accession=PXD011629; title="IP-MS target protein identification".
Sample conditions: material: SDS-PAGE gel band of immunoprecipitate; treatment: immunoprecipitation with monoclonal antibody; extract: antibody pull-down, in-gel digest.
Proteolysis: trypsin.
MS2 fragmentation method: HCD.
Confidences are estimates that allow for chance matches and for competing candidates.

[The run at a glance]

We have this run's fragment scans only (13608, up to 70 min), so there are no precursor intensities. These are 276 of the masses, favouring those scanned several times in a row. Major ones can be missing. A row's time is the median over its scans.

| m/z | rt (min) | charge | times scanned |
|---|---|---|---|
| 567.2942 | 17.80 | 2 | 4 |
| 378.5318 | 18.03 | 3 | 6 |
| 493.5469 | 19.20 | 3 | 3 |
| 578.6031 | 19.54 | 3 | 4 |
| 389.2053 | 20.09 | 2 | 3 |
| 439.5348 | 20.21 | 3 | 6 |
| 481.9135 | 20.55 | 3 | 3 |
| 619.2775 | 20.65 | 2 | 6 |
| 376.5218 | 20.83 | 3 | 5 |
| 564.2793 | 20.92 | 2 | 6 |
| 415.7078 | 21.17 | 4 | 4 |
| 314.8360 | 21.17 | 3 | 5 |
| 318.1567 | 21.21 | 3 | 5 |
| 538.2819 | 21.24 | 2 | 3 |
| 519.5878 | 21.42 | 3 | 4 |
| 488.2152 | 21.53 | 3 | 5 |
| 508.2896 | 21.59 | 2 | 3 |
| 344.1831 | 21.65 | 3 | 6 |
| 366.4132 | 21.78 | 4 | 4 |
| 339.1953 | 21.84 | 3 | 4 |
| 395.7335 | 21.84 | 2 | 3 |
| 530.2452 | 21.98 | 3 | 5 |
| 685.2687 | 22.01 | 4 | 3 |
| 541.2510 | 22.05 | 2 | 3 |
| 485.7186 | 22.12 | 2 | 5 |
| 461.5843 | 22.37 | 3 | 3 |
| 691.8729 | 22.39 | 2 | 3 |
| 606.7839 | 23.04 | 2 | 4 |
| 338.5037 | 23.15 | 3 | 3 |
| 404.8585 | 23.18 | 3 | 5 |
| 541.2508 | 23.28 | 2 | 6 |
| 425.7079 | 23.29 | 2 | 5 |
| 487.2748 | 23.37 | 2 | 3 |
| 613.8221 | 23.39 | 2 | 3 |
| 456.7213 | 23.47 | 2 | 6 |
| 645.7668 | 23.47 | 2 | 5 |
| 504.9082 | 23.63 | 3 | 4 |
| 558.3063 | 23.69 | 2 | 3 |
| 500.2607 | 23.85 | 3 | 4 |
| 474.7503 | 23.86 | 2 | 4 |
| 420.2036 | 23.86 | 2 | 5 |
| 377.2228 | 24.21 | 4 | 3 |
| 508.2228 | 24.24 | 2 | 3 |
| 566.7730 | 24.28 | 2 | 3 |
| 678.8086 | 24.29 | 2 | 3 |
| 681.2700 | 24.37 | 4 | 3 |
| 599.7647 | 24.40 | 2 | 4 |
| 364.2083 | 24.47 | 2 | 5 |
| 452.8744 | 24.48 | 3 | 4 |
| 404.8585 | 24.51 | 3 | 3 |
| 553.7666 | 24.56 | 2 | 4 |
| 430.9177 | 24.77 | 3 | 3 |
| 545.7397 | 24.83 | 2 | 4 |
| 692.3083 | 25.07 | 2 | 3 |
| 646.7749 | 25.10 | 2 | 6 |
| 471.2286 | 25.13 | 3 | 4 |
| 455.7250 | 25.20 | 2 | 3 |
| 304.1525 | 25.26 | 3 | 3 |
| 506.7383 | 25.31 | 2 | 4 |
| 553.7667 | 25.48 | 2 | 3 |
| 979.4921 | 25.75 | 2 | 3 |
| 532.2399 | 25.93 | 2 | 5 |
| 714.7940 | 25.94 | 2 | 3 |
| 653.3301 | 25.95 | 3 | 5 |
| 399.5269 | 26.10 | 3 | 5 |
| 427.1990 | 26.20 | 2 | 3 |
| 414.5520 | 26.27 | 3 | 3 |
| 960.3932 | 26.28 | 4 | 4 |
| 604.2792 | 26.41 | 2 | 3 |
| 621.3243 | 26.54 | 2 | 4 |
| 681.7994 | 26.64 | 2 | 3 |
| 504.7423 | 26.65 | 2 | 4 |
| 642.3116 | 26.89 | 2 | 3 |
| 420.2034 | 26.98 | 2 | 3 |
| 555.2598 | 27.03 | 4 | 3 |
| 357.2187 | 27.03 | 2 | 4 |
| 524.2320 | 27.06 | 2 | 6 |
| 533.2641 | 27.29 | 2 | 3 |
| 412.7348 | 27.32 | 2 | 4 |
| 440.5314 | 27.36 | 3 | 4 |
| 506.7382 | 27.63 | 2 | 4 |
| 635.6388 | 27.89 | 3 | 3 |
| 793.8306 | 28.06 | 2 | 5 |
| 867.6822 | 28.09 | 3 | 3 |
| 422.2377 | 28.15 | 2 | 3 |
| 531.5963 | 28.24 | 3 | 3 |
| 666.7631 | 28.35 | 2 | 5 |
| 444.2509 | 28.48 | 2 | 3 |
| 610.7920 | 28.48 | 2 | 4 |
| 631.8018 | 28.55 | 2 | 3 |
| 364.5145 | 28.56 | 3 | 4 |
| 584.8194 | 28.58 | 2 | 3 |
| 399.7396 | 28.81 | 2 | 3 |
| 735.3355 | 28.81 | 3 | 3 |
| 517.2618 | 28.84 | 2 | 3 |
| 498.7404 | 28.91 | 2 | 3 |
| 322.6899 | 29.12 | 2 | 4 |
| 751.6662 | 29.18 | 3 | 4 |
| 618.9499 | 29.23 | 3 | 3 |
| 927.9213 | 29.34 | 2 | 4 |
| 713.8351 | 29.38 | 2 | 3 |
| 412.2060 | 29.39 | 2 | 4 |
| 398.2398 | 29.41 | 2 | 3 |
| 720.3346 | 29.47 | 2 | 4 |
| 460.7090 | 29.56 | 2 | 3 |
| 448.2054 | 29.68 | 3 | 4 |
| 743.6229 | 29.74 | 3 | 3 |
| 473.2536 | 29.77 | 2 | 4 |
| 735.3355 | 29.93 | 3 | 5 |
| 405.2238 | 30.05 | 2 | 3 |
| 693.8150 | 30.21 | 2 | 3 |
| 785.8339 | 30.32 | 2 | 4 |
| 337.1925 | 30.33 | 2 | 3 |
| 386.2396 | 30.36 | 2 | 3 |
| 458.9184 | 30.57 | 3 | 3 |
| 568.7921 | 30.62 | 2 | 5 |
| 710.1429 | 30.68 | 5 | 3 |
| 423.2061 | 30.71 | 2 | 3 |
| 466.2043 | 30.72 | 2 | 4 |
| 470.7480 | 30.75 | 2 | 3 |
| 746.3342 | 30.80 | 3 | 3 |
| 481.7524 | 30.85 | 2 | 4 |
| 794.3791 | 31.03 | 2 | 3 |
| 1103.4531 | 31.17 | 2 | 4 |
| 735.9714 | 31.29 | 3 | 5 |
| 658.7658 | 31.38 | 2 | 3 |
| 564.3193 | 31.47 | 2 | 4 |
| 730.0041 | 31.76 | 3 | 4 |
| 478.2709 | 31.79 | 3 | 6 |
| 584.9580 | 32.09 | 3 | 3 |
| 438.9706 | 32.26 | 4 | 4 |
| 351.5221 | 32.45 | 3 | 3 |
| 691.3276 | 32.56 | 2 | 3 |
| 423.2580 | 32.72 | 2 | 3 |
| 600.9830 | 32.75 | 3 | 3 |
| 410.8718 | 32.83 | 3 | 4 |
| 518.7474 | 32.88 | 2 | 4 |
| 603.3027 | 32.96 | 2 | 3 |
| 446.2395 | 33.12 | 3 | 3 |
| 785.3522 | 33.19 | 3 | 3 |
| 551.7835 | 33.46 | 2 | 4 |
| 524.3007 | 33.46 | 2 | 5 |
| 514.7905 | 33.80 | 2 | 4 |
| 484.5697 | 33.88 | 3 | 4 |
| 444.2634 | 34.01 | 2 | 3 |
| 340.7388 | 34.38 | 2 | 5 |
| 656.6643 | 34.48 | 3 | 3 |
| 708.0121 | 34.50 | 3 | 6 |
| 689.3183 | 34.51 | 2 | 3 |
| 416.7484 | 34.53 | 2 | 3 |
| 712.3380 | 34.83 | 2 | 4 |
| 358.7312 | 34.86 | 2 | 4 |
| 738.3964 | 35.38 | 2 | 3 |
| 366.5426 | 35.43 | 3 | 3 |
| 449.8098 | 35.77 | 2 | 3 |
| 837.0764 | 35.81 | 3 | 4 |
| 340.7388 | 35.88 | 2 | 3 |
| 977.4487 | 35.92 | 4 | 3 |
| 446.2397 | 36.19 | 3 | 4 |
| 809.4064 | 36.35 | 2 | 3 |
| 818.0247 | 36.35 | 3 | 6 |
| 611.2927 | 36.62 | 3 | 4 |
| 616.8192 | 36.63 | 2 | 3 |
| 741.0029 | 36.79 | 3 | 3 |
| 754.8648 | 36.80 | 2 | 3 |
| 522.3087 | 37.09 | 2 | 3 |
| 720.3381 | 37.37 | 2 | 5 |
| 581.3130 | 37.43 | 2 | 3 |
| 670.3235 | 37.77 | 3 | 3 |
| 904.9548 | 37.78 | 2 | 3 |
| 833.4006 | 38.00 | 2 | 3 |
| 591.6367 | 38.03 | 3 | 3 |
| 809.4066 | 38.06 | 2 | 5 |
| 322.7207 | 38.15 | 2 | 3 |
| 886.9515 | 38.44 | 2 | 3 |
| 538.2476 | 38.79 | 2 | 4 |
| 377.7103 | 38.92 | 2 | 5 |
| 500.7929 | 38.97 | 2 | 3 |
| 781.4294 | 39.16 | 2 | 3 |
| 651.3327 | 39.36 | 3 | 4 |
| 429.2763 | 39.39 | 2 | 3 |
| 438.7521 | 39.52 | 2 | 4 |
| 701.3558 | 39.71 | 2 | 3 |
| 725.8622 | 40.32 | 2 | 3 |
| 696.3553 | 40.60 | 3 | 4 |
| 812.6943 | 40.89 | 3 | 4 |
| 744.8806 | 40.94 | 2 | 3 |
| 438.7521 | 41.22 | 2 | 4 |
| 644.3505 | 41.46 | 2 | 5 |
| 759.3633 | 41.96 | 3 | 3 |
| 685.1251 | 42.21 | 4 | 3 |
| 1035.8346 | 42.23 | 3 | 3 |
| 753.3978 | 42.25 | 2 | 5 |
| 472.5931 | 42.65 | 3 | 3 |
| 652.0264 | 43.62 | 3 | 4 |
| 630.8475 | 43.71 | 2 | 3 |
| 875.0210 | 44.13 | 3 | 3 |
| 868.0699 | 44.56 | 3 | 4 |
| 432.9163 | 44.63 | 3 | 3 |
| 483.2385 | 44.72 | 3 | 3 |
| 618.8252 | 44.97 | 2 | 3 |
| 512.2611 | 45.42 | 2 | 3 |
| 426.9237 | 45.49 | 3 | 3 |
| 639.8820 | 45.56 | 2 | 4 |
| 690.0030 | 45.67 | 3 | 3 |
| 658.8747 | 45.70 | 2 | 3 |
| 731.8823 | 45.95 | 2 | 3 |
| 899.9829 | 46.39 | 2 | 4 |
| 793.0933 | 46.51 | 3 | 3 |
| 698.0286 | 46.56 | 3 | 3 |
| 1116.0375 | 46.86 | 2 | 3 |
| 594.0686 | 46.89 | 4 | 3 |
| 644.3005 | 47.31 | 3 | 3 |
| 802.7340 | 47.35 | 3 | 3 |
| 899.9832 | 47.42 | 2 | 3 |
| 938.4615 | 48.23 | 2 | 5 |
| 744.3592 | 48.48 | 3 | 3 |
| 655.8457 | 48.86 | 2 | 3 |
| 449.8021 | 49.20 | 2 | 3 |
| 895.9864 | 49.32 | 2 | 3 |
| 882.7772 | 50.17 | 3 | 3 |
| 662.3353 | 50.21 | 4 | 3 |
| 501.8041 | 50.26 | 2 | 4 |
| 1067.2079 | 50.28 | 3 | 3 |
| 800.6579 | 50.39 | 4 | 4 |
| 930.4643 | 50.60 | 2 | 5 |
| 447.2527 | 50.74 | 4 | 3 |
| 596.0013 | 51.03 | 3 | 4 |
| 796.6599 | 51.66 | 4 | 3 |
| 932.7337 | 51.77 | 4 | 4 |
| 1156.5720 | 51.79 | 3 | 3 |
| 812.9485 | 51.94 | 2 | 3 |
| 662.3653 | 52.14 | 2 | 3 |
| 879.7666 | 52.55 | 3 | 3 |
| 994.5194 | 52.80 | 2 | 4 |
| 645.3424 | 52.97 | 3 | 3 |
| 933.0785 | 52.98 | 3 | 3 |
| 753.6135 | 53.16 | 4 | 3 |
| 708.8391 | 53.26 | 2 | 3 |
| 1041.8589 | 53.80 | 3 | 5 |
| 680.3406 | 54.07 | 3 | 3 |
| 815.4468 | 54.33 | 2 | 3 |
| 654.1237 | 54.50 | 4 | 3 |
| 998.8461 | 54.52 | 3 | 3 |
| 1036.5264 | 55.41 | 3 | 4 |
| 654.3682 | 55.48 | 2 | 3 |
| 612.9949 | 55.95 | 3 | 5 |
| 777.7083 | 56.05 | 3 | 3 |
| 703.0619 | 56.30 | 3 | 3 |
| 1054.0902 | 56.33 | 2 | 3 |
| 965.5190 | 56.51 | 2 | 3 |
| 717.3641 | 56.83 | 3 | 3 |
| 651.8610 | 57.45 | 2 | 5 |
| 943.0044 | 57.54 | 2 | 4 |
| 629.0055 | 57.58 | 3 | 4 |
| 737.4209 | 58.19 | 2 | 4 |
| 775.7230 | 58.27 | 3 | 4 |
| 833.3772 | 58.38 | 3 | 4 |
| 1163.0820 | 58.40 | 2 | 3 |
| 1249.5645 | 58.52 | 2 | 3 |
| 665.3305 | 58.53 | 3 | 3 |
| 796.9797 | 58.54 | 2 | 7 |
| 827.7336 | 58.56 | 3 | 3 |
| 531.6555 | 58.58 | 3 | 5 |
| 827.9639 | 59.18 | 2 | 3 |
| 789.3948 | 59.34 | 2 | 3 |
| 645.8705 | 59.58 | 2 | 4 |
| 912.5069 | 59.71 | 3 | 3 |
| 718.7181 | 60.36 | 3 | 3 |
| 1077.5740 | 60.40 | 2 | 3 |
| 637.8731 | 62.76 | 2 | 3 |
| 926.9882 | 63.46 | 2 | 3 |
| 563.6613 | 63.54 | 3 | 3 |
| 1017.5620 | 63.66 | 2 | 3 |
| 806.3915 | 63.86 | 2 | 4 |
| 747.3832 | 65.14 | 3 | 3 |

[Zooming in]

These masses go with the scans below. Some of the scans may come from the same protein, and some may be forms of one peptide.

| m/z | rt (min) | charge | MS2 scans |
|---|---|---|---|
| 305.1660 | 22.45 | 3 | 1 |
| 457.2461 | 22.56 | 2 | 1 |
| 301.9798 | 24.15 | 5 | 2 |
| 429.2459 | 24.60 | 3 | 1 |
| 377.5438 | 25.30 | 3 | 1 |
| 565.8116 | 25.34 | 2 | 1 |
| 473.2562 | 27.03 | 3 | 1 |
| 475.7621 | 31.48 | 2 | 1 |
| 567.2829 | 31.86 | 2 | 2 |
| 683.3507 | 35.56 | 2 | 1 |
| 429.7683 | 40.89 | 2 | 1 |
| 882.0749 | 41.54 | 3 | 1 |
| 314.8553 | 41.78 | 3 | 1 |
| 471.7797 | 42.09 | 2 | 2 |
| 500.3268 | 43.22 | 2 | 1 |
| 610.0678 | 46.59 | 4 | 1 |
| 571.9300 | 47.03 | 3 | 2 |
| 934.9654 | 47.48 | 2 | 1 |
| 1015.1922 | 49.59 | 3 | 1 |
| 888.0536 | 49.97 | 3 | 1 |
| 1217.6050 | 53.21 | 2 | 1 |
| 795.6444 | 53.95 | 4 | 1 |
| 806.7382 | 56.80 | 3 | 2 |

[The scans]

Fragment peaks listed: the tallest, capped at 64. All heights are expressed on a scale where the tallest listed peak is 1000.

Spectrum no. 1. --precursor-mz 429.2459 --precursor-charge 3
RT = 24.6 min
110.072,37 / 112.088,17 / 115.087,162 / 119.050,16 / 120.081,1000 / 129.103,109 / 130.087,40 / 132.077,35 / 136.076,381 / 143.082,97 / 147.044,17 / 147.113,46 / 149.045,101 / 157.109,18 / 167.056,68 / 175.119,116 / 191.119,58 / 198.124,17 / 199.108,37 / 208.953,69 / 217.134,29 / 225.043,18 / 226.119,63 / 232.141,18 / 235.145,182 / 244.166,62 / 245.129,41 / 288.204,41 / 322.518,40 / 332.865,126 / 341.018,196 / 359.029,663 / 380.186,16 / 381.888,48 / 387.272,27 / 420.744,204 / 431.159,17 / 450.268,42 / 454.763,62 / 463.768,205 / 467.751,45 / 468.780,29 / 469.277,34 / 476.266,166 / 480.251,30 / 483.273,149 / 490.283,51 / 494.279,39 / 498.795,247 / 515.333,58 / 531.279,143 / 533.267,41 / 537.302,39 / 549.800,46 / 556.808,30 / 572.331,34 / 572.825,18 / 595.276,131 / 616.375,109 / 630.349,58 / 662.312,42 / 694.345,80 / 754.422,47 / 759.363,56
Ion assignments:
175.119,y1+
288.204,y2+
515.333,y4+
494.279,y10++
469.277,b6+
157.109,y1-H2O+
112.088,imm R-NH3
Possible sequences:
1. AGGLLGTGSGLNLR | 90%

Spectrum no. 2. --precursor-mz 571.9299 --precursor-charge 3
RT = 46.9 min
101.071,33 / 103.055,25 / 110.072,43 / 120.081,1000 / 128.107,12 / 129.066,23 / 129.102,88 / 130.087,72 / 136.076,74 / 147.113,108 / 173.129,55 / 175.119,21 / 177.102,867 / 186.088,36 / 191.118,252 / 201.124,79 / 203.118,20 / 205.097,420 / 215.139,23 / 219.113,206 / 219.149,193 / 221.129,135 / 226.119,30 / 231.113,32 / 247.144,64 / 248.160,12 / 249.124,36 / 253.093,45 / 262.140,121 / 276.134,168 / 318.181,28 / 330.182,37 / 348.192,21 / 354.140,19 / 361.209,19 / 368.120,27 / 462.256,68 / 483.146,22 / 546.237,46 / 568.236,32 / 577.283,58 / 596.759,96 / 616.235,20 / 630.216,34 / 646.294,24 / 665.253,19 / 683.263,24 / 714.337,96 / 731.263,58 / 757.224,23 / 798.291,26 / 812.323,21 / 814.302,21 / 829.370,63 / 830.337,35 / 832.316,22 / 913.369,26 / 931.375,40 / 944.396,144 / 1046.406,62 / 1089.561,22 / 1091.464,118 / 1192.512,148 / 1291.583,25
Ion assignments:
147.113,y1+
262.140,y2+
361.209,y3+
462.256,y4+
577.283,y5+
714.337,y6+
829.370,y7+
944.396,y8+
1091.464,y9+
546.237,y9++
1192.512,y10+
596.759,y10++
1291.583,y11+
646.294,y11++
205.097,b2+
276.134,b3+
129.102,y1-H2O+
130.087,y1-NH3+
177.102,a2+
173.129,internal VT-CO
191.118,internal FA-CO
201.124,internal VT
219.113,internal FA
219.149,internal FV-CO
221.129,internal TF-CO
231.113,internal TF-H2O
247.144,internal FV
249.124,internal TF
253.093,internal DH
318.181,internal AFV
330.182,internal FVT-H2O
348.192,internal FVT
354.140,internal HDT
368.120,internal DDH
483.146,internal DDHD
110.072,imm H
120.081,imm F
Possible sequences:
1. GFAFVTFDDHDTVDK | 99%

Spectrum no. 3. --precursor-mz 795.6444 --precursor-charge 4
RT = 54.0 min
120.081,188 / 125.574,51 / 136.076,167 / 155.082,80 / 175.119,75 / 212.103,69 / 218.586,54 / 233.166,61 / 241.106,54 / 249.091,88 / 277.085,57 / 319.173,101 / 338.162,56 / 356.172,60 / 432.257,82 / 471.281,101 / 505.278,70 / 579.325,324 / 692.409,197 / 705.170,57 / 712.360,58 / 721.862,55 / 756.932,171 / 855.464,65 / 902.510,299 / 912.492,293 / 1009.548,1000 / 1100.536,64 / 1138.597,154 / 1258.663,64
Ion assignments:
175.119,y1+
319.173,y3+
432.257,y4+
579.325,y5+
692.409,y6+
912.492,y8+
1009.548,y9+
505.278,y9++
1138.597,y10+
356.172,b3+
1258.663,b12+
338.162,b3-H2O+
155.082,internal PG
249.091,internal TM[Oxidation]
277.085,internal M[Oxidation]E
120.081,imm F
136.076,imm Y
Possible sequences:
1. AFHFDKAAASVLTTSM[Oxidation]VTM[Oxidation]EPGYLFLGSR | 90%

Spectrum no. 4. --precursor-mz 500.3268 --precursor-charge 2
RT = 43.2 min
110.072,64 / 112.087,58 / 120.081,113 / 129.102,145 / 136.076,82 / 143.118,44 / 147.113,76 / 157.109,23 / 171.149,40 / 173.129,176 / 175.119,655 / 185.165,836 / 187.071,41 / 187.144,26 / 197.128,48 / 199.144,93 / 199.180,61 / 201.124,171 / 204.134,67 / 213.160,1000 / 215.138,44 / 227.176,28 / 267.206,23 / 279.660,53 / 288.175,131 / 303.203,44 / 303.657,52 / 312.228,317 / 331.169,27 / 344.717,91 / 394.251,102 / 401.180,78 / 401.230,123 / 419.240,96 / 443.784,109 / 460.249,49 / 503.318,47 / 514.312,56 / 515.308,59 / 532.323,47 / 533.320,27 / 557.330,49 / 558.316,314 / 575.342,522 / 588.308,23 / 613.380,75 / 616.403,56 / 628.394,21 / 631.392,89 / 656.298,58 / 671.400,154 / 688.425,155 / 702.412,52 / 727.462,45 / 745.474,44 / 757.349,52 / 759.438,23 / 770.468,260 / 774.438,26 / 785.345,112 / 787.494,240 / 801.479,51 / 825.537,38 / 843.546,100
Ion assignments:
175.119,y1+
575.342,y4+
288.175,y4++
688.425,y5+
344.717,y5++
787.494,y6+
394.251,y6++
443.784,y7++
213.160,b2+
312.228,b3+
825.537,b7+
157.109,y1-H2O+
557.330,y4-H2O+
558.316,y4-NH3+
279.660,y4-NH3++
671.400,y5-NH3+
770.468,y6-NH3+
185.165,a2+
171.149,internal VV-CO
199.144,internal VV
401.230,internal PFR
514.312,internal LPFR
112.087,imm R-NH3
120.081,imm F
Possible sequences:
1. LVVLPFRR | 99%

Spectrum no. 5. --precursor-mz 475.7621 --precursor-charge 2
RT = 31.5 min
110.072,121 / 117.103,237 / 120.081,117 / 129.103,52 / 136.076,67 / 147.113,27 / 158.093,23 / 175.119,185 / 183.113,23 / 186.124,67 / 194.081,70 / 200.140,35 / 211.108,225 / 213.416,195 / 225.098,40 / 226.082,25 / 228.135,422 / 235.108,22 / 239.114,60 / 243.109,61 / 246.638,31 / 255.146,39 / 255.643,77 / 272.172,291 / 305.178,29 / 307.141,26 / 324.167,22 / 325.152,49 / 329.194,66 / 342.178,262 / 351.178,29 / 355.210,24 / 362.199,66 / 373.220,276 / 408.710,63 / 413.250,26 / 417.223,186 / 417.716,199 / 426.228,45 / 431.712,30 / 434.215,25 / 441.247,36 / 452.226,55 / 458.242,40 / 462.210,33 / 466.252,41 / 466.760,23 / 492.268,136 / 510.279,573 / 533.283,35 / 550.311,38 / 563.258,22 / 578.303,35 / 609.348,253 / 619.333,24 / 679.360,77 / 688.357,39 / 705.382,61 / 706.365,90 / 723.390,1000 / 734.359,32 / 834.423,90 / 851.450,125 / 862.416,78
Ion assignments:
175.119,y1+
272.172,y2+
373.220,y3+
510.279,y4+
255.643,y4++
609.348,y5+
305.178,y5++
723.390,y6+
362.199,y6++
851.450,y7+
426.228,y7++
228.135,b2+
342.178,b3+
441.247,b4+
578.303,b5+
158.093,y1-NH3+
255.146,y2-NH3+
355.210,y3-H2O+
492.268,y4-H2O+
246.638,y4-H2O++
705.382,y6-H2O+
706.365,y6-NH3+
834.423,y7-NH3+
417.223,y7-H2O++
417.716,y7-NH3++
211.108,b2-NH3+
324.167,b3-H2O+
325.152,b3-NH3+
200.140,a2+
413.250,a4+
550.311,a5+
466.760,precursor-H2O++
239.114,internal HT
243.109,internal QN
351.178,internal NVH
452.226,internal NVHT
110.072,imm H
Possible sequences:
1. VQNVHTPR | 99%

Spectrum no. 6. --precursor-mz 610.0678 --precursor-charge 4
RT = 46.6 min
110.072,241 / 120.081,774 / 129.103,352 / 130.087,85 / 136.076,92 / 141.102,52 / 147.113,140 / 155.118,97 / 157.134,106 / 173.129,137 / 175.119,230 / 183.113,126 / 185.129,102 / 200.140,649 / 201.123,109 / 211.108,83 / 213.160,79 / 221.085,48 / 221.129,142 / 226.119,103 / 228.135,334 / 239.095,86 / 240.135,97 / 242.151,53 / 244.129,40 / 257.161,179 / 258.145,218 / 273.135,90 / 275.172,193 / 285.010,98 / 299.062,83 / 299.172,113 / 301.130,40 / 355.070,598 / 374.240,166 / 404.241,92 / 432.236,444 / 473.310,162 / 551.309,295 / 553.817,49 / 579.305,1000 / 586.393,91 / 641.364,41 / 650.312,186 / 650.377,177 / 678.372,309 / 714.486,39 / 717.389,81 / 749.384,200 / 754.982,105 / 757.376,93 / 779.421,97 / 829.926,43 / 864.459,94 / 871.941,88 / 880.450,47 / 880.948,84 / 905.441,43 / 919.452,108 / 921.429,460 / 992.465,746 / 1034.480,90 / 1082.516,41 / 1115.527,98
Ion assignments:
147.113,y1+
275.172,y2+
374.240,y3+
473.310,y4+
586.393,y5+
714.486,y6+
641.364,y11++
829.926,y14++
880.450,y15++
432.236,b4+
579.305,b5+
678.372,b6+
779.421,b7+
129.103,y1-H2O+
130.087,y1-NH3+
257.161,y2-H2O+
258.145,y2-NH3+
871.941,y15-NH3++
404.241,a4+
551.309,a5+
650.377,a6+
110.072,imm H
120.081,imm F
880.948,y15++ isotope
Possible sequences:
1. RGFAFVTFDDHDTVDKIVVQK | 99%

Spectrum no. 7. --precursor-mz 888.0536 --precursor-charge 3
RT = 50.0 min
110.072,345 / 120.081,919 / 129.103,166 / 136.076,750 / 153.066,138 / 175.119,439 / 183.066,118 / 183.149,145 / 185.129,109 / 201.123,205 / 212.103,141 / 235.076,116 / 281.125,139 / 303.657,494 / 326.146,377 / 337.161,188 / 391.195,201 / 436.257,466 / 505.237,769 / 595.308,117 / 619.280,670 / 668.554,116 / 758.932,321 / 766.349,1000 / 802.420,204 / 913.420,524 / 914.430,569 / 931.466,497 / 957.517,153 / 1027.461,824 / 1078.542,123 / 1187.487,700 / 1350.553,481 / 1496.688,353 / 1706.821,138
Ion assignments:
175.119,y1+
391.195,y3+
505.237,y4+
619.280,y5+
766.349,y6+
913.420,y7+
1027.461,y8+
1187.487,y9+
1350.553,y10+
337.161,b3+
802.420,b8+
931.466,b9+
1078.542,b10+
914.430,b9-NH3+
235.076,internal SM[Oxidation]
595.308,internal PPTGLE
110.072,imm H
120.081,imm F
136.076,imm Y
Possible sequences:
1. QAHPPTGLEFSM[Oxidation]YC[Carbamidomethyl]NFFNNSER | 99%

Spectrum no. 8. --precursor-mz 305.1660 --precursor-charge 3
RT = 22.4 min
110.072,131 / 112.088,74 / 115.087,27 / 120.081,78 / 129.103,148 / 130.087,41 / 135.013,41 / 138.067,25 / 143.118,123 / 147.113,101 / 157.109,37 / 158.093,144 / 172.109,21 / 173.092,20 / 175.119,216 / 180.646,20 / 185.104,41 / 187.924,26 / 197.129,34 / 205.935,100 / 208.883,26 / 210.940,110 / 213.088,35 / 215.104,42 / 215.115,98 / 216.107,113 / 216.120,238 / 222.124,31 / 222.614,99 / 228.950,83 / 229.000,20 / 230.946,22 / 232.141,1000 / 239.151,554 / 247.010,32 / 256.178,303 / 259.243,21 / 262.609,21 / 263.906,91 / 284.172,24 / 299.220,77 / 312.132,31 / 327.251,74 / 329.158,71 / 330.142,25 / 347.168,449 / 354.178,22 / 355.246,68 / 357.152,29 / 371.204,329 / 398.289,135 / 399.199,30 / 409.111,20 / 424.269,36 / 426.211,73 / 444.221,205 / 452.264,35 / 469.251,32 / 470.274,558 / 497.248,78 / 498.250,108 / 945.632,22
Ion assignments:
175.119,y1+
232.141,y2+
347.168,y3+
444.221,y4+
222.614,y4++
256.178,b2+
355.246,b3+
470.274,b4+
157.109,y1-H2O+
158.093,y1-NH3+
215.115,y2-NH3+
329.158,y3-H2O+
330.142,y3-NH3+
426.211,y4-H2O+
399.199,y7-NH3++
239.151,b2-NH3+
452.264,b4-H2O+
327.251,a3+
213.088,internal DP
215.104,internal VD
371.204,internal RVD
112.088,imm R-NH3
Possible sequences:
1. VRVDPDGR | 99%

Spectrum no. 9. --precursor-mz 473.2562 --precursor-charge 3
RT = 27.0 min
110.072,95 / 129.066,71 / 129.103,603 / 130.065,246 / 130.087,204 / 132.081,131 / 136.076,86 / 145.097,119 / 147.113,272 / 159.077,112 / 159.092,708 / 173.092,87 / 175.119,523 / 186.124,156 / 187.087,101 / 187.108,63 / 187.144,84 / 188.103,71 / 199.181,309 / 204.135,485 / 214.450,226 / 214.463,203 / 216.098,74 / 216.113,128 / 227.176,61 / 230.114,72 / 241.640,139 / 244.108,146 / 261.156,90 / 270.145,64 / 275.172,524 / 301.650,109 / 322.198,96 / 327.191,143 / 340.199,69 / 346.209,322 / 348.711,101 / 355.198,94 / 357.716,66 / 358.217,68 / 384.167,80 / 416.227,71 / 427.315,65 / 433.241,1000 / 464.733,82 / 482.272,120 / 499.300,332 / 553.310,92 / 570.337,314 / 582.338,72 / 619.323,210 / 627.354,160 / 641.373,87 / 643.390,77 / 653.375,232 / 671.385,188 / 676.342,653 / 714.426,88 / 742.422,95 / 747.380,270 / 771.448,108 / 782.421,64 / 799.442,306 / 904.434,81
Ion assignments:
147.113,y1+
204.135,y2+
275.172,y3+
346.209,y4+
433.241,y5+
619.323,y6+
676.342,y7+
747.380,y8+
499.300,b4+
570.337,b5+
671.385,b6+
742.422,b7+
799.442,b8+
129.103,y1-H2O+
130.087,y1-NH3+
186.124,y2-H2O+
187.108,y2-NH3+
301.650,y6-NH3++
482.272,b4-NH3+
241.640,b4-NH3++
553.310,b5-NH3+
653.375,b6-H2O+
327.191,b6-H2O++
782.421,b8-NH3+
643.390,a6+
714.426,a7+
771.448,a8+
129.066,internal AG
145.097,internal AT-CO
159.077,internal SA
173.092,internal AT
216.113,internal GW-CO
230.114,internal TAG
244.108,internal GW
159.092,imm W
Possible sequences:
1. KRVDATAGWSAAGK | 99%

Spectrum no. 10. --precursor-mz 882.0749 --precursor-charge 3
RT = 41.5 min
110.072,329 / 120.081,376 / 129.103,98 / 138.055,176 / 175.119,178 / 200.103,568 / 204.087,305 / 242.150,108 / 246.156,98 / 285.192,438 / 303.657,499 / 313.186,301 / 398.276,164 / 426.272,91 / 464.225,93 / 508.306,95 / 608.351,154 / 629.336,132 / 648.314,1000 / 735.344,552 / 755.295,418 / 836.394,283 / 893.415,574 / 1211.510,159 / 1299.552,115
Ion assignments:
175.119,y1+
246.156,y2+
464.225,y4+
648.314,y6+
735.344,y7+
836.394,y8+
893.415,y9+
1211.510,y12+
200.103,b3+
313.186,b4+
426.272,b5+
285.192,a4+
398.276,a5+
242.150,internal AGL
120.081,imm F
Possible sequences:
1. AAGLLGANSASFSQASGNM[Oxidation]GTSPSSMAR | 90%

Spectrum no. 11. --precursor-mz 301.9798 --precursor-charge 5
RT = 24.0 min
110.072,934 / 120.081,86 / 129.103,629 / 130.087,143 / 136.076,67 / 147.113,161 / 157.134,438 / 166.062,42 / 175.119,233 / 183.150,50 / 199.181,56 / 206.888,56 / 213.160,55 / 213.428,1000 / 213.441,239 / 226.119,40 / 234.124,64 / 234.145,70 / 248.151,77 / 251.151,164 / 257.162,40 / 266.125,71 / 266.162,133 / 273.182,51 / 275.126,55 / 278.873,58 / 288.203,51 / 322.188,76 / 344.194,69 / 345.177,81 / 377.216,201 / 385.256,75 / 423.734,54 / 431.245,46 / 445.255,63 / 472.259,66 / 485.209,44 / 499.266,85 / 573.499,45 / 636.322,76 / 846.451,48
Ion assignments:
147.113,y1+
234.145,y2+
499.266,y4+
636.322,y5+
423.734,y7++
472.259,y8++
129.103,y1-H2O+
130.087,y1-NH3+
344.194,y3-H2O+
345.177,y3-NH3+
273.182,b5-H2O++
157.134,a2+
322.188,internal ALH
445.255,internal PPLH
110.072,imm H
Possible sequences:
1. LALHKPPLHHQSK | 99%

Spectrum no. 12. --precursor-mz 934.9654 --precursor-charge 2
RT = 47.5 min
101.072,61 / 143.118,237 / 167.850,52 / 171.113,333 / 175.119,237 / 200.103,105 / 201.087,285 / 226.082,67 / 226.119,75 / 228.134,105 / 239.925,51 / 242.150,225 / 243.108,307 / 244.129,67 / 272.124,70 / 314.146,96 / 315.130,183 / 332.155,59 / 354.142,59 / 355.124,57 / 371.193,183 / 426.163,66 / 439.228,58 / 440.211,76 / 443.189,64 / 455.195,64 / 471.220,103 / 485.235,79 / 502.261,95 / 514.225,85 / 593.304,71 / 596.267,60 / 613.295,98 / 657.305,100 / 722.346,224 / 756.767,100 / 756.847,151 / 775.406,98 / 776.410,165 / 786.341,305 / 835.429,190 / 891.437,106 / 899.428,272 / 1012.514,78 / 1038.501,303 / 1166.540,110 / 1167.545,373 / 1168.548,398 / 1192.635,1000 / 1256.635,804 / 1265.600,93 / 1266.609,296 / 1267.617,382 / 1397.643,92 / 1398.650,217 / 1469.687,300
Ion assignments:
175.119,y1+
439.228,y3+
657.305,y5+
786.341,y6+
899.428,y7+
1012.514,y8+
1256.635,y10+
171.113,b2+
242.150,b3+
371.193,b4+
485.235,b5+
613.295,b6+
593.304,y5-CH4SO+
722.346,y6-CH4SO+
835.429,y7-CH4SO+
1192.635,y10-CH4SO+
596.267,b6-NH3+
143.118,a2+
315.130,internal AEN
443.189,internal AENQ
101.072,imm Q
Possible sequences:
1. AVAENQPFLIEAM[Oxidation]TYR | 99%

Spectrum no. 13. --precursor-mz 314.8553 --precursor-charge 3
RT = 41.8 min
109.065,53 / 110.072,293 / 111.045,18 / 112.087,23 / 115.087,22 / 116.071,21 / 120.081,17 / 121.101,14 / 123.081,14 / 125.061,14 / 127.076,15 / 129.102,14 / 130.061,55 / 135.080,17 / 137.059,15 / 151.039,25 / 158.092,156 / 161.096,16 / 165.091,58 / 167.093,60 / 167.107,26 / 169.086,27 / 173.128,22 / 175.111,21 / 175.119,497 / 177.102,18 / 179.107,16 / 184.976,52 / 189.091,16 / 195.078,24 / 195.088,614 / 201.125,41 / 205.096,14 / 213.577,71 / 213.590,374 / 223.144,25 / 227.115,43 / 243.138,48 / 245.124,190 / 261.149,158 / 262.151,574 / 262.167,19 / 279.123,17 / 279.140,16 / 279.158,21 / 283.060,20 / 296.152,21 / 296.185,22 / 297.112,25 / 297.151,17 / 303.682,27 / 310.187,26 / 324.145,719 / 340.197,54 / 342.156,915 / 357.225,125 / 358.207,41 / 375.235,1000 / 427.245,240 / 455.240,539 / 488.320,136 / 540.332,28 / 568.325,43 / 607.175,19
Ion assignments:
175.119,y1+
262.151,y2+
375.235,y3+
488.320,y4+
195.088,b2+
342.156,b3+
455.240,b4+
568.325,b5+
158.092,y1-NH3+
245.124,y2-NH3+
357.225,y3-H2O+
358.207,y3-NH3+
324.145,b3-H2O+
167.093,a2+
427.245,a4+
540.332,a5+
173.128,internal LS-CO
177.102,internal GF-CO
201.125,internal LS
205.096,internal GF
110.072,imm H
112.087,imm R-NH3
120.081,imm F
Possible sequences:
1. HGFLILSR | 99%

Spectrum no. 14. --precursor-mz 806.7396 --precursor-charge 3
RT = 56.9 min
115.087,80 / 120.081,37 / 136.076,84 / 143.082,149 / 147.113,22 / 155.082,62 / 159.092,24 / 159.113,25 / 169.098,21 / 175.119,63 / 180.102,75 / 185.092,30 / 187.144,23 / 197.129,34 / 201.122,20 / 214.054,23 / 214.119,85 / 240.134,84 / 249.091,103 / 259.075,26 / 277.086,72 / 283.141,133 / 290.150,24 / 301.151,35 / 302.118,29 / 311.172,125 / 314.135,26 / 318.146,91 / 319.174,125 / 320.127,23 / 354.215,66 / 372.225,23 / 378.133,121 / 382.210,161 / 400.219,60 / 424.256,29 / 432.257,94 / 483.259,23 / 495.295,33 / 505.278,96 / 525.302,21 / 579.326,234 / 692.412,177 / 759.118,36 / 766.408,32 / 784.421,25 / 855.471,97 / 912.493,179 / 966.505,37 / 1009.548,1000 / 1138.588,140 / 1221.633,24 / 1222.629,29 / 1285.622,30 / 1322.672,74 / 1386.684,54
Relative to scan 3, this peptide measures about 761.35 Da lighter. Shared peaks include that scan's y3+, y4+, y5+, y6+, y8+, y9+, y9++ and y10+.
Ion assignments:
175.119,y1+
319.174,y3+
432.257,y4+
579.326,y5+
692.412,y6+
855.471,y7+
912.493,y8+
1009.548,y9+
505.278,y9++
1138.588,y10+
1285.622,y11+
1386.684,y12+
143.082,b2+
214.119,b3+
301.151,b4+
400.219,b5+
1221.633,y11-CH4SO+
1322.672,y12-CH4SO+
283.141,b4-H2O+
382.210,b5-H2O+
495.295,b6-H2O+
784.421,b9-H2O+
115.087,a2+
372.225,a5+
155.082,internal PG
201.122,internal VT
249.091,internal TM[Oxidation]
259.075,internal M[Oxidation]E-H2O
277.086,internal M[Oxidation]E
302.118,internal TSM-H2O
318.146,internal PGY
320.127,internal TSM
378.133,internal TM[Oxidation]E
120.081,imm F
136.076,imm Y
1222.629,y11-CH4SO+ isotope
Possible sequences:
1. AAASVLTTSMVTM[Oxidation]EPGYLFLGSR | 98%

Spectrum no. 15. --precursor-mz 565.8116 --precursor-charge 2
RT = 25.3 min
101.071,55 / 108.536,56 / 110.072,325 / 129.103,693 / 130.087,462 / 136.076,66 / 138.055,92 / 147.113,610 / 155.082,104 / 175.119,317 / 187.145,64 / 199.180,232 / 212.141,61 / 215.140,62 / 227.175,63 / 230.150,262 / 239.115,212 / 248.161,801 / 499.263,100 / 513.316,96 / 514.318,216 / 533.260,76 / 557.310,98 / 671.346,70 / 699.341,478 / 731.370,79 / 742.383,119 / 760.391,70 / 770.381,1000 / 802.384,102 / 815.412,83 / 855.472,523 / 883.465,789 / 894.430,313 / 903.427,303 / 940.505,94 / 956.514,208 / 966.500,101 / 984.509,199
Ion assignments:
147.113,y1+
248.161,y2+
499.263,b4+
699.341,b6+
770.381,b7+
883.465,b8+
984.509,b9+
129.103,y1-H2O+
130.087,y1-NH3+
230.150,y2-H2O+
966.500,b9-H2O+
671.346,a6+
742.383,a7+
855.472,a8+
956.514,a9+
187.145,internal LT-CO
215.140,internal LT
Possible sequences:
1. LNRDAEALTK | 99%

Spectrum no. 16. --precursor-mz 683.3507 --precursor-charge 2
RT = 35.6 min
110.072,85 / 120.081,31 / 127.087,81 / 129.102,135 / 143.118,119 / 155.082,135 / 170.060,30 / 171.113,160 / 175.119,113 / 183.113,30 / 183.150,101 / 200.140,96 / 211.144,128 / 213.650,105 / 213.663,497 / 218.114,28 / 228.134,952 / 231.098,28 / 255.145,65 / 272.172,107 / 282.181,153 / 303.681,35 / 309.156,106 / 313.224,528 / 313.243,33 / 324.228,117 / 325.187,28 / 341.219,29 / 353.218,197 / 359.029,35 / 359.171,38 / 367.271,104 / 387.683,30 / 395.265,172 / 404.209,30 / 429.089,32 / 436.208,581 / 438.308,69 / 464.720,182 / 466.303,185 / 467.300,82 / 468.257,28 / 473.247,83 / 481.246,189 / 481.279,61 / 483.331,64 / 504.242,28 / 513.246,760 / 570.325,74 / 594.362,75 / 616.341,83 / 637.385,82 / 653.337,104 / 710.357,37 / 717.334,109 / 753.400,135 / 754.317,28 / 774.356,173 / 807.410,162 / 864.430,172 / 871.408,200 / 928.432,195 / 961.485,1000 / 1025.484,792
Ion assignments:
175.119,y1+
272.172,y2+
473.247,y4+
717.334,y6+
774.356,y7+
387.683,y7++
871.408,y8+
436.208,y8++
928.432,y9+
464.720,y9++
1025.484,y10+
513.246,y10++
171.113,b2+
228.134,b3+
341.219,b4+
255.145,y2-NH3+
653.337,y6-CH4SO+
710.357,y7-CH4SO+
807.410,y8-CH4SO+
404.209,y8-CH4SO++
864.430,y9-CH4SO+
961.485,y10-CH4SO+
481.246,y10-CH4SO++
504.242,y10-H2O++
143.118,a2+
200.140,a3+
313.224,a4+
127.087,internal PG-CO
155.082,internal PG
183.150,internal LP-CO
211.144,internal LP
309.156,internal PGPG
325.187,internal GGLP
Possible sequences:
1. LGGLPGPGPM[Oxidation]SNPR | 99%

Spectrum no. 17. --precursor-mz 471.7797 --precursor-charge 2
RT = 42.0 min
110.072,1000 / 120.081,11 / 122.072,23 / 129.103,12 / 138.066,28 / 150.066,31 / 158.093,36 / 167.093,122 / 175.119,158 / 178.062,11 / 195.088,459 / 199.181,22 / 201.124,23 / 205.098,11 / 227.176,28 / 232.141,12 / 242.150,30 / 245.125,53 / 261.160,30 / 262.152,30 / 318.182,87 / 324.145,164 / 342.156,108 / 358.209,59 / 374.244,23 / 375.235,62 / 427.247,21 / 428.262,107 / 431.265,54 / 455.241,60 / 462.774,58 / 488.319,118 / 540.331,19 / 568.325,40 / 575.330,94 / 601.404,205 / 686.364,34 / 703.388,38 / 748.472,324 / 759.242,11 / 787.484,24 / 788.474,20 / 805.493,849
Same neutral mass as scan 13, in a different charge state and at about the same time. Shared peaks include scan 13's b2+, b3+, b4+, b5+, y1+, y2+, y3+ and y4+.
Ion assignments:
175.119,y1+
262.152,y2+
375.235,y3+
488.319,y4+
601.404,y5+
748.472,y6+
805.493,y7+
195.088,b2+
342.156,b3+
455.241,b4+
568.325,b5+
158.093,y1-NH3+
245.125,y2-NH3+
358.209,y3-NH3+
787.484,y7-H2O+
788.474,y7-NH3+
324.145,b3-H2O+
167.093,a2+
427.247,a4+
540.331,a5+
462.774,precursor-H2O++
199.181,internal LI-CO
201.124,internal LS
205.098,internal GF
227.176,internal LI
261.160,internal FL
318.182,internal GFL
374.244,internal FLI
431.265,internal GFLI
110.072,imm H
120.081,imm F
Possible sequences:
1. HGFLILSR | 99%

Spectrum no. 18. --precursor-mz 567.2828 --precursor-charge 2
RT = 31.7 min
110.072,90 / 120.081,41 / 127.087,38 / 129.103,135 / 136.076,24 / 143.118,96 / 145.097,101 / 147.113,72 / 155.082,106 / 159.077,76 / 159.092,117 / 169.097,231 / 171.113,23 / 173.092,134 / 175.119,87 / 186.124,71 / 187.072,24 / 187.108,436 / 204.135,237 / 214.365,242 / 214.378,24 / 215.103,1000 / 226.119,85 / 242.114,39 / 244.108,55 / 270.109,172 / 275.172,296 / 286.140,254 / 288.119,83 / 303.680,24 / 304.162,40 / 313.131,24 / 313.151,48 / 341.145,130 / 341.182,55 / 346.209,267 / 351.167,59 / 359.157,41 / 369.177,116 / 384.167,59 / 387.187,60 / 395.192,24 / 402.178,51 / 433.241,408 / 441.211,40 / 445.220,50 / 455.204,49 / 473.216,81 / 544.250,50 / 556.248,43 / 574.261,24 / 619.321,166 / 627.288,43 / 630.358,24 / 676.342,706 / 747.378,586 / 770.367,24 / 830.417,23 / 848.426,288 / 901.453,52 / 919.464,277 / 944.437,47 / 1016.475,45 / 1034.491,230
Compared with scan 9, this peptide measures about 284.20 Da lighter. Shared peaks include scan 9's y1+, y2+, y3+, y4+, y5+, y6+, y7+ and y8+. Shifted by that mass: that scan's b4+ to 215.103 (b2+ here), b5+ to 286.140 (b3+ here), b6+ to 387.187 (b4+ here).
Ion assignments:
147.113,y1+
204.135,y2+
275.172,y3+
346.209,y4+
433.241,y5+
619.321,y6+
676.342,y7+
747.378,y8+
848.426,y9+
919.464,y10+
1034.491,y11+
215.103,b2+
286.140,b3+
387.187,b4+
129.103,y1-H2O+
186.124,y2-H2O+
830.417,y9-H2O+
901.453,y10-H2O+
1016.475,y11-H2O+
369.177,b4-H2O+
187.108,a2+
145.097,internal AT-CO
155.082,internal AT-H2O
159.077,internal SA
173.092,internal AT
187.072,internal DA
244.108,internal GW
270.109,internal DAT-H2O
288.119,internal DAT
359.157,internal DATA
402.178,internal AGWS
159.092,imm W
Possible sequences:
1. VDATAGWSAAGK | 99%

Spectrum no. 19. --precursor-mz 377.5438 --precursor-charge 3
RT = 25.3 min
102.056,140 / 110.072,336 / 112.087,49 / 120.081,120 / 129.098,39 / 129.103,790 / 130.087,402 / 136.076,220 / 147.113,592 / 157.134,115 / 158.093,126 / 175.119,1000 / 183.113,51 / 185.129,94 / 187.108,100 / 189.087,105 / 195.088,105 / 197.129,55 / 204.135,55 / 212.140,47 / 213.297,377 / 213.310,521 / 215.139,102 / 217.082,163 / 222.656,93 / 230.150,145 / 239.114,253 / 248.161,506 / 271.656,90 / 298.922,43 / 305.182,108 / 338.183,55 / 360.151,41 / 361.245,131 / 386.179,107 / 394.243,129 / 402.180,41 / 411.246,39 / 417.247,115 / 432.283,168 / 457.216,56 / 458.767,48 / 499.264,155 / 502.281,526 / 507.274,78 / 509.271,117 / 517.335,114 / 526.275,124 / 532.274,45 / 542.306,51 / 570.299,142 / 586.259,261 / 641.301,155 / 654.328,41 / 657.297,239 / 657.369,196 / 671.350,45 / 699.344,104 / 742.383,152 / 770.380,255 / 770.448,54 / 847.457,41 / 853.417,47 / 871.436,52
The same neutral mass as scan 15, at another charge and at about the same time. Shared peaks include scan 15's b4+, b6+, b7+, y1+ and y2+.
Ion assignments:
147.113,y1+
248.161,y2+
361.245,y3+
432.283,y4+
509.271,y9++
499.264,b4+
570.299,b5+
699.344,b6+
770.380,b7+
129.103,y1-H2O+
130.087,y1-NH3+
230.150,y2-H2O+
542.306,a5+
671.350,a6+
742.383,a7+
386.179,internal NRD
457.216,internal NRDA
102.056,imm E
112.087,imm R-NH3
Possible sequences:
1. LNRDAEALTK | 99%

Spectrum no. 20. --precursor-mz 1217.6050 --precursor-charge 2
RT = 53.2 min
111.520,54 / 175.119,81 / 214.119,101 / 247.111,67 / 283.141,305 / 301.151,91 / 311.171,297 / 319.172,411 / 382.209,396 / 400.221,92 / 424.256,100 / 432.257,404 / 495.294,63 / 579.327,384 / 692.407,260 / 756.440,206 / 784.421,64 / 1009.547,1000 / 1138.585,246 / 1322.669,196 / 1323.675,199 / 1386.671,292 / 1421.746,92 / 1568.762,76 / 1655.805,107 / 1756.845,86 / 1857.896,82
Against scan 14, the neutral mass is about 16.00 Da heavier. Shared peaks include scan 14's y1+, y3+, y4+, y5+, y6+, y9+, y10+ and y12+.
Ion assignments:
175.119,y1+
319.172,y3+
432.257,y4+
579.327,y5+
692.407,y6+
1009.547,y9+
1138.585,y10+
1386.671,y12+
214.119,b3+
301.151,b4+
400.221,b5+
1322.669,y12-CH4SO+
1421.746,y13-CH4SO+
1655.805,y15-CH4SO+
1857.896,y17-CH4SO+
283.141,b4-H2O+
382.209,b5-H2O+
495.294,b6-H2O+
784.421,b9-H2O+
247.111,internal M[Oxidation]V
1323.675,y12-CH4SO+ isotope
Possible sequences:
1. AAASVLTTSM[Oxidation]VTM[Oxidation]EPGYLFLGSR | 99%

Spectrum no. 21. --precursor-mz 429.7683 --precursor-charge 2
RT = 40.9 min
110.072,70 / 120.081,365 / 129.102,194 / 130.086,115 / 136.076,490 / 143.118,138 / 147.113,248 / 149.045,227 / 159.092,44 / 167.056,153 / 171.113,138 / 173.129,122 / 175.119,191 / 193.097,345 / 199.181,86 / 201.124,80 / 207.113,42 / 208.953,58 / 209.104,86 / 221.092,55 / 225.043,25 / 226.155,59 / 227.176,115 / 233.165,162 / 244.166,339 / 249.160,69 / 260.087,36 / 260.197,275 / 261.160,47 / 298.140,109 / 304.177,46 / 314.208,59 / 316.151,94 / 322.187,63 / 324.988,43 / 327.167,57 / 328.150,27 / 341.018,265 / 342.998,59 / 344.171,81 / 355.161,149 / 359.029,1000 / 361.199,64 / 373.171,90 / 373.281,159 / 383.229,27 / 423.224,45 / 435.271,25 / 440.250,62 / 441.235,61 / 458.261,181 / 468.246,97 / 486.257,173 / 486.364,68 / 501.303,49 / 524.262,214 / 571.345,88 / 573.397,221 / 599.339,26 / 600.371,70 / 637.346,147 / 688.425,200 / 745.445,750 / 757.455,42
Ion assignments:
147.113,y1+
260.197,y2+
373.281,y3+
486.364,y4+
573.397,y5+
688.425,y6+
745.445,y7+
171.113,b2+
373.171,b4+
486.257,b5+
599.339,b6+
129.102,y1-H2O+
130.086,y1-NH3+
355.161,b4-H2O+
468.246,b5-H2O+
143.118,a2+
458.261,a5+
571.345,a6+
260.087,internal GN[Deamidated]S
298.140,internal N[Deamidated]SL-H2O
314.208,internal SLL
316.151,internal N[Deamidated]SL
Possible sequences:
1. LGN[Deamidated]SLLLK | 99%

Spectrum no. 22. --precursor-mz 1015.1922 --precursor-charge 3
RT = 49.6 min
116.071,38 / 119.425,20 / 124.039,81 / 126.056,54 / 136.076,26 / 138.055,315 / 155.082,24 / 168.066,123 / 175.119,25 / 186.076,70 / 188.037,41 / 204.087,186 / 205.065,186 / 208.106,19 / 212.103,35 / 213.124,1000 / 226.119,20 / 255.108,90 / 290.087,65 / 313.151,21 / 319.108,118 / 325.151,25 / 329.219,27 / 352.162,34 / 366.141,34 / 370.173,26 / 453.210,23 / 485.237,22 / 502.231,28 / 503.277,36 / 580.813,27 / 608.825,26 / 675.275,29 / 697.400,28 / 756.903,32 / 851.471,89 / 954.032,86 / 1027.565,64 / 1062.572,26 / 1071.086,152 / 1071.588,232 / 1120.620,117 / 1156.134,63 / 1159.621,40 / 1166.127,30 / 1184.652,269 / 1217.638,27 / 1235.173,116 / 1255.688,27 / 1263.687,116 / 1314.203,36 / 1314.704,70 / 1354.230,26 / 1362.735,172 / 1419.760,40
Ion assignments:
175.119,y1+
697.400,y6+
851.471,y8+
503.277,y10++
1062.572,y11+
1159.621,y12+
608.825,y13++
954.032,y20++
1027.565,y21++
1071.086,y22++
1120.620,y23++
1156.134,y24++
1184.652,y25++
1235.173,y26++
1263.687,y27++
1314.203,y28++
1362.735,y29++
1419.760,y30++
205.065,b2+
319.108,b3+
675.275,b7+
1354.230,y29-NH3++
255.108,b3-CH4SO+
352.162,b4-CH4SO+
453.210,b5-CH4SO+
212.103,internal PGG
313.151,internal NPT
370.173,internal NPTG
485.237,internal PTGTGA
1071.588,y22++ isotope
1314.704,y28++ isotope
Possible sequences:
1. GM[Oxidation]NPTGTGAVSFPRPGGLLGPGPGPGPTLNPR selected as M+1 | 99%

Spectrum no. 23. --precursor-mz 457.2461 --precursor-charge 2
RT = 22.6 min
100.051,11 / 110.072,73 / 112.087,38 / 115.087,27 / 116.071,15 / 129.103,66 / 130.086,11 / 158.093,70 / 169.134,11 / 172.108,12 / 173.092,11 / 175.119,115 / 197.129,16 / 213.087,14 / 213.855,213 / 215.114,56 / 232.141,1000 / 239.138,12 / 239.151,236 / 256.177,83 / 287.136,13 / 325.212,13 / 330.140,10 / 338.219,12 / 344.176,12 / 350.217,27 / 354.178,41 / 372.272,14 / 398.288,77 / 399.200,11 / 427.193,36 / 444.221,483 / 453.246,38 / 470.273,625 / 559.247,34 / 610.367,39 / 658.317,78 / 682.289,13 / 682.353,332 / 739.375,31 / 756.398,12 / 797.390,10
The same neutral mass as scan 8, in a different charge state and at about the same time. Recurring here: that scan's b2+, b4+, y1+, y2+ and y4+.
Ion assignments:
175.119,y1+
232.141,y2+
444.221,y4+
559.247,y5+
658.317,y6+
256.177,b2+
470.273,b4+
682.353,b6+
739.375,b7+
158.093,y1-NH3+
215.114,y2-NH3+
330.140,y3-NH3+
427.193,y4-NH3+
797.390,y7-NH3+
399.200,y7-NH3++
239.151,b2-NH3+
338.219,b3-NH3+
453.246,b4-NH3+
213.087,internal DP
112.087,imm R-NH3
Possible sequences:
1. VRVDPDGR | 99%

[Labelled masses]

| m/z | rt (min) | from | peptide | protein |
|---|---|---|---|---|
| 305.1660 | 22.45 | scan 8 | VRVDPDGR | CPSF1 |
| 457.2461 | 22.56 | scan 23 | VRVDPDGR | CPSF1 |
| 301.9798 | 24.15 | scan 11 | LALHKPPLHHQSK | CPSF1 |
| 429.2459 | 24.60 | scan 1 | AGGLLGTGSGLNLR | DERPC |
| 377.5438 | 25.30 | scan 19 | LNRDAEALTK | CPSF1 |
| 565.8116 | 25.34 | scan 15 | LNRDAEALTK | CPSF1 |
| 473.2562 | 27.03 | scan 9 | KRVDATAGWSAAGK | CPSF1 |
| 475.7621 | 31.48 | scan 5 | VQNVHTPR | CPSF1 |
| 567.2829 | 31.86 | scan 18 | VDATAGWSAAGK | CPSF1 |
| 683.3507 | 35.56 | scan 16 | LGGLPGPGPM[Oxidation]SNPR | DERPC |
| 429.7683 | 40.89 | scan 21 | LGN[Deamidated]SLLLK | CPSF1 |
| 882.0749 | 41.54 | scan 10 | AAGLLGANSASFSQASGNM[Oxidation]GTSPSSMAR | DERPC |
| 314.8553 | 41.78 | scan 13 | HGFLILSR | CPSF1 |
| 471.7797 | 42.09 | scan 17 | HGFLILSR | CPSF1 |
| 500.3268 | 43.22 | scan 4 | LVVLPFRR | CPSF1 |
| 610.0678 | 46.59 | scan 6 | RGFAFVTFDDHDTVDKIVVQK | HNRNPA3 |
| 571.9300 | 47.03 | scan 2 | GFAFVTFDDHDTVDK | HNRNPA3 |
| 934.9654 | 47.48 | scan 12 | AVAENQPFLIEAM[Oxidation]TYR | BCKDHA |
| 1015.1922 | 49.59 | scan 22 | GM[Oxidation]NPTGTGAVSFPRPGGLLGPGPGPGPTLNPR selected as M+1 | DERPC |
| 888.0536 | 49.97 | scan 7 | QAHPPTGLEFSM[Oxidation]YC[Carbamidomethyl]NFFNNSER | CPSF1 |
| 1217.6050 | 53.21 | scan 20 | AAASVLTTSM[Oxidation]VTM[Oxidation]EPGYLFLGSR | CPSF1 |
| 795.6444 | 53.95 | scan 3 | AFHFDKAAASVLTTSM[Oxidation]VTM[Oxidation]EPGYLFLGSR | CPSF1 |
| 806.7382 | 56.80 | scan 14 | AAASVLTTSMVTM[Oxidation]EPGYLFLGSR | CPSF1 |

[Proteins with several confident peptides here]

- Scans 1, 10, 16 and 22: 4 peptides of Decreased expression in renal and prostate cancer protein (DERPC, P0CG12, Homo sapiens). These scans cover residues 101-132, 147-160, 253-266 and 281-308 of its 524 residues.
- Scans 2 and 6: 2 peptides of Heterogeneous nuclear ribonucleoprotein A3 (HNRNPA3, P51991, Homo sapiens). These scans cover residues 167-187 of its 378 residues.
- Scans 3, 4, 5, 7, 8, 9, 11, 13, 14, 15, 17, 18, 19, 20, 21 and 23: 12 peptides of Cleavage and polyadenylation specificity factor subunit 1 (CPSF1, Q10570, Homo sapiens). These scans cover residues 7-28, 43-52, 133-148, 159-166, 359-395, 422-435, 572-579 and 682-694 of its 1443 residues.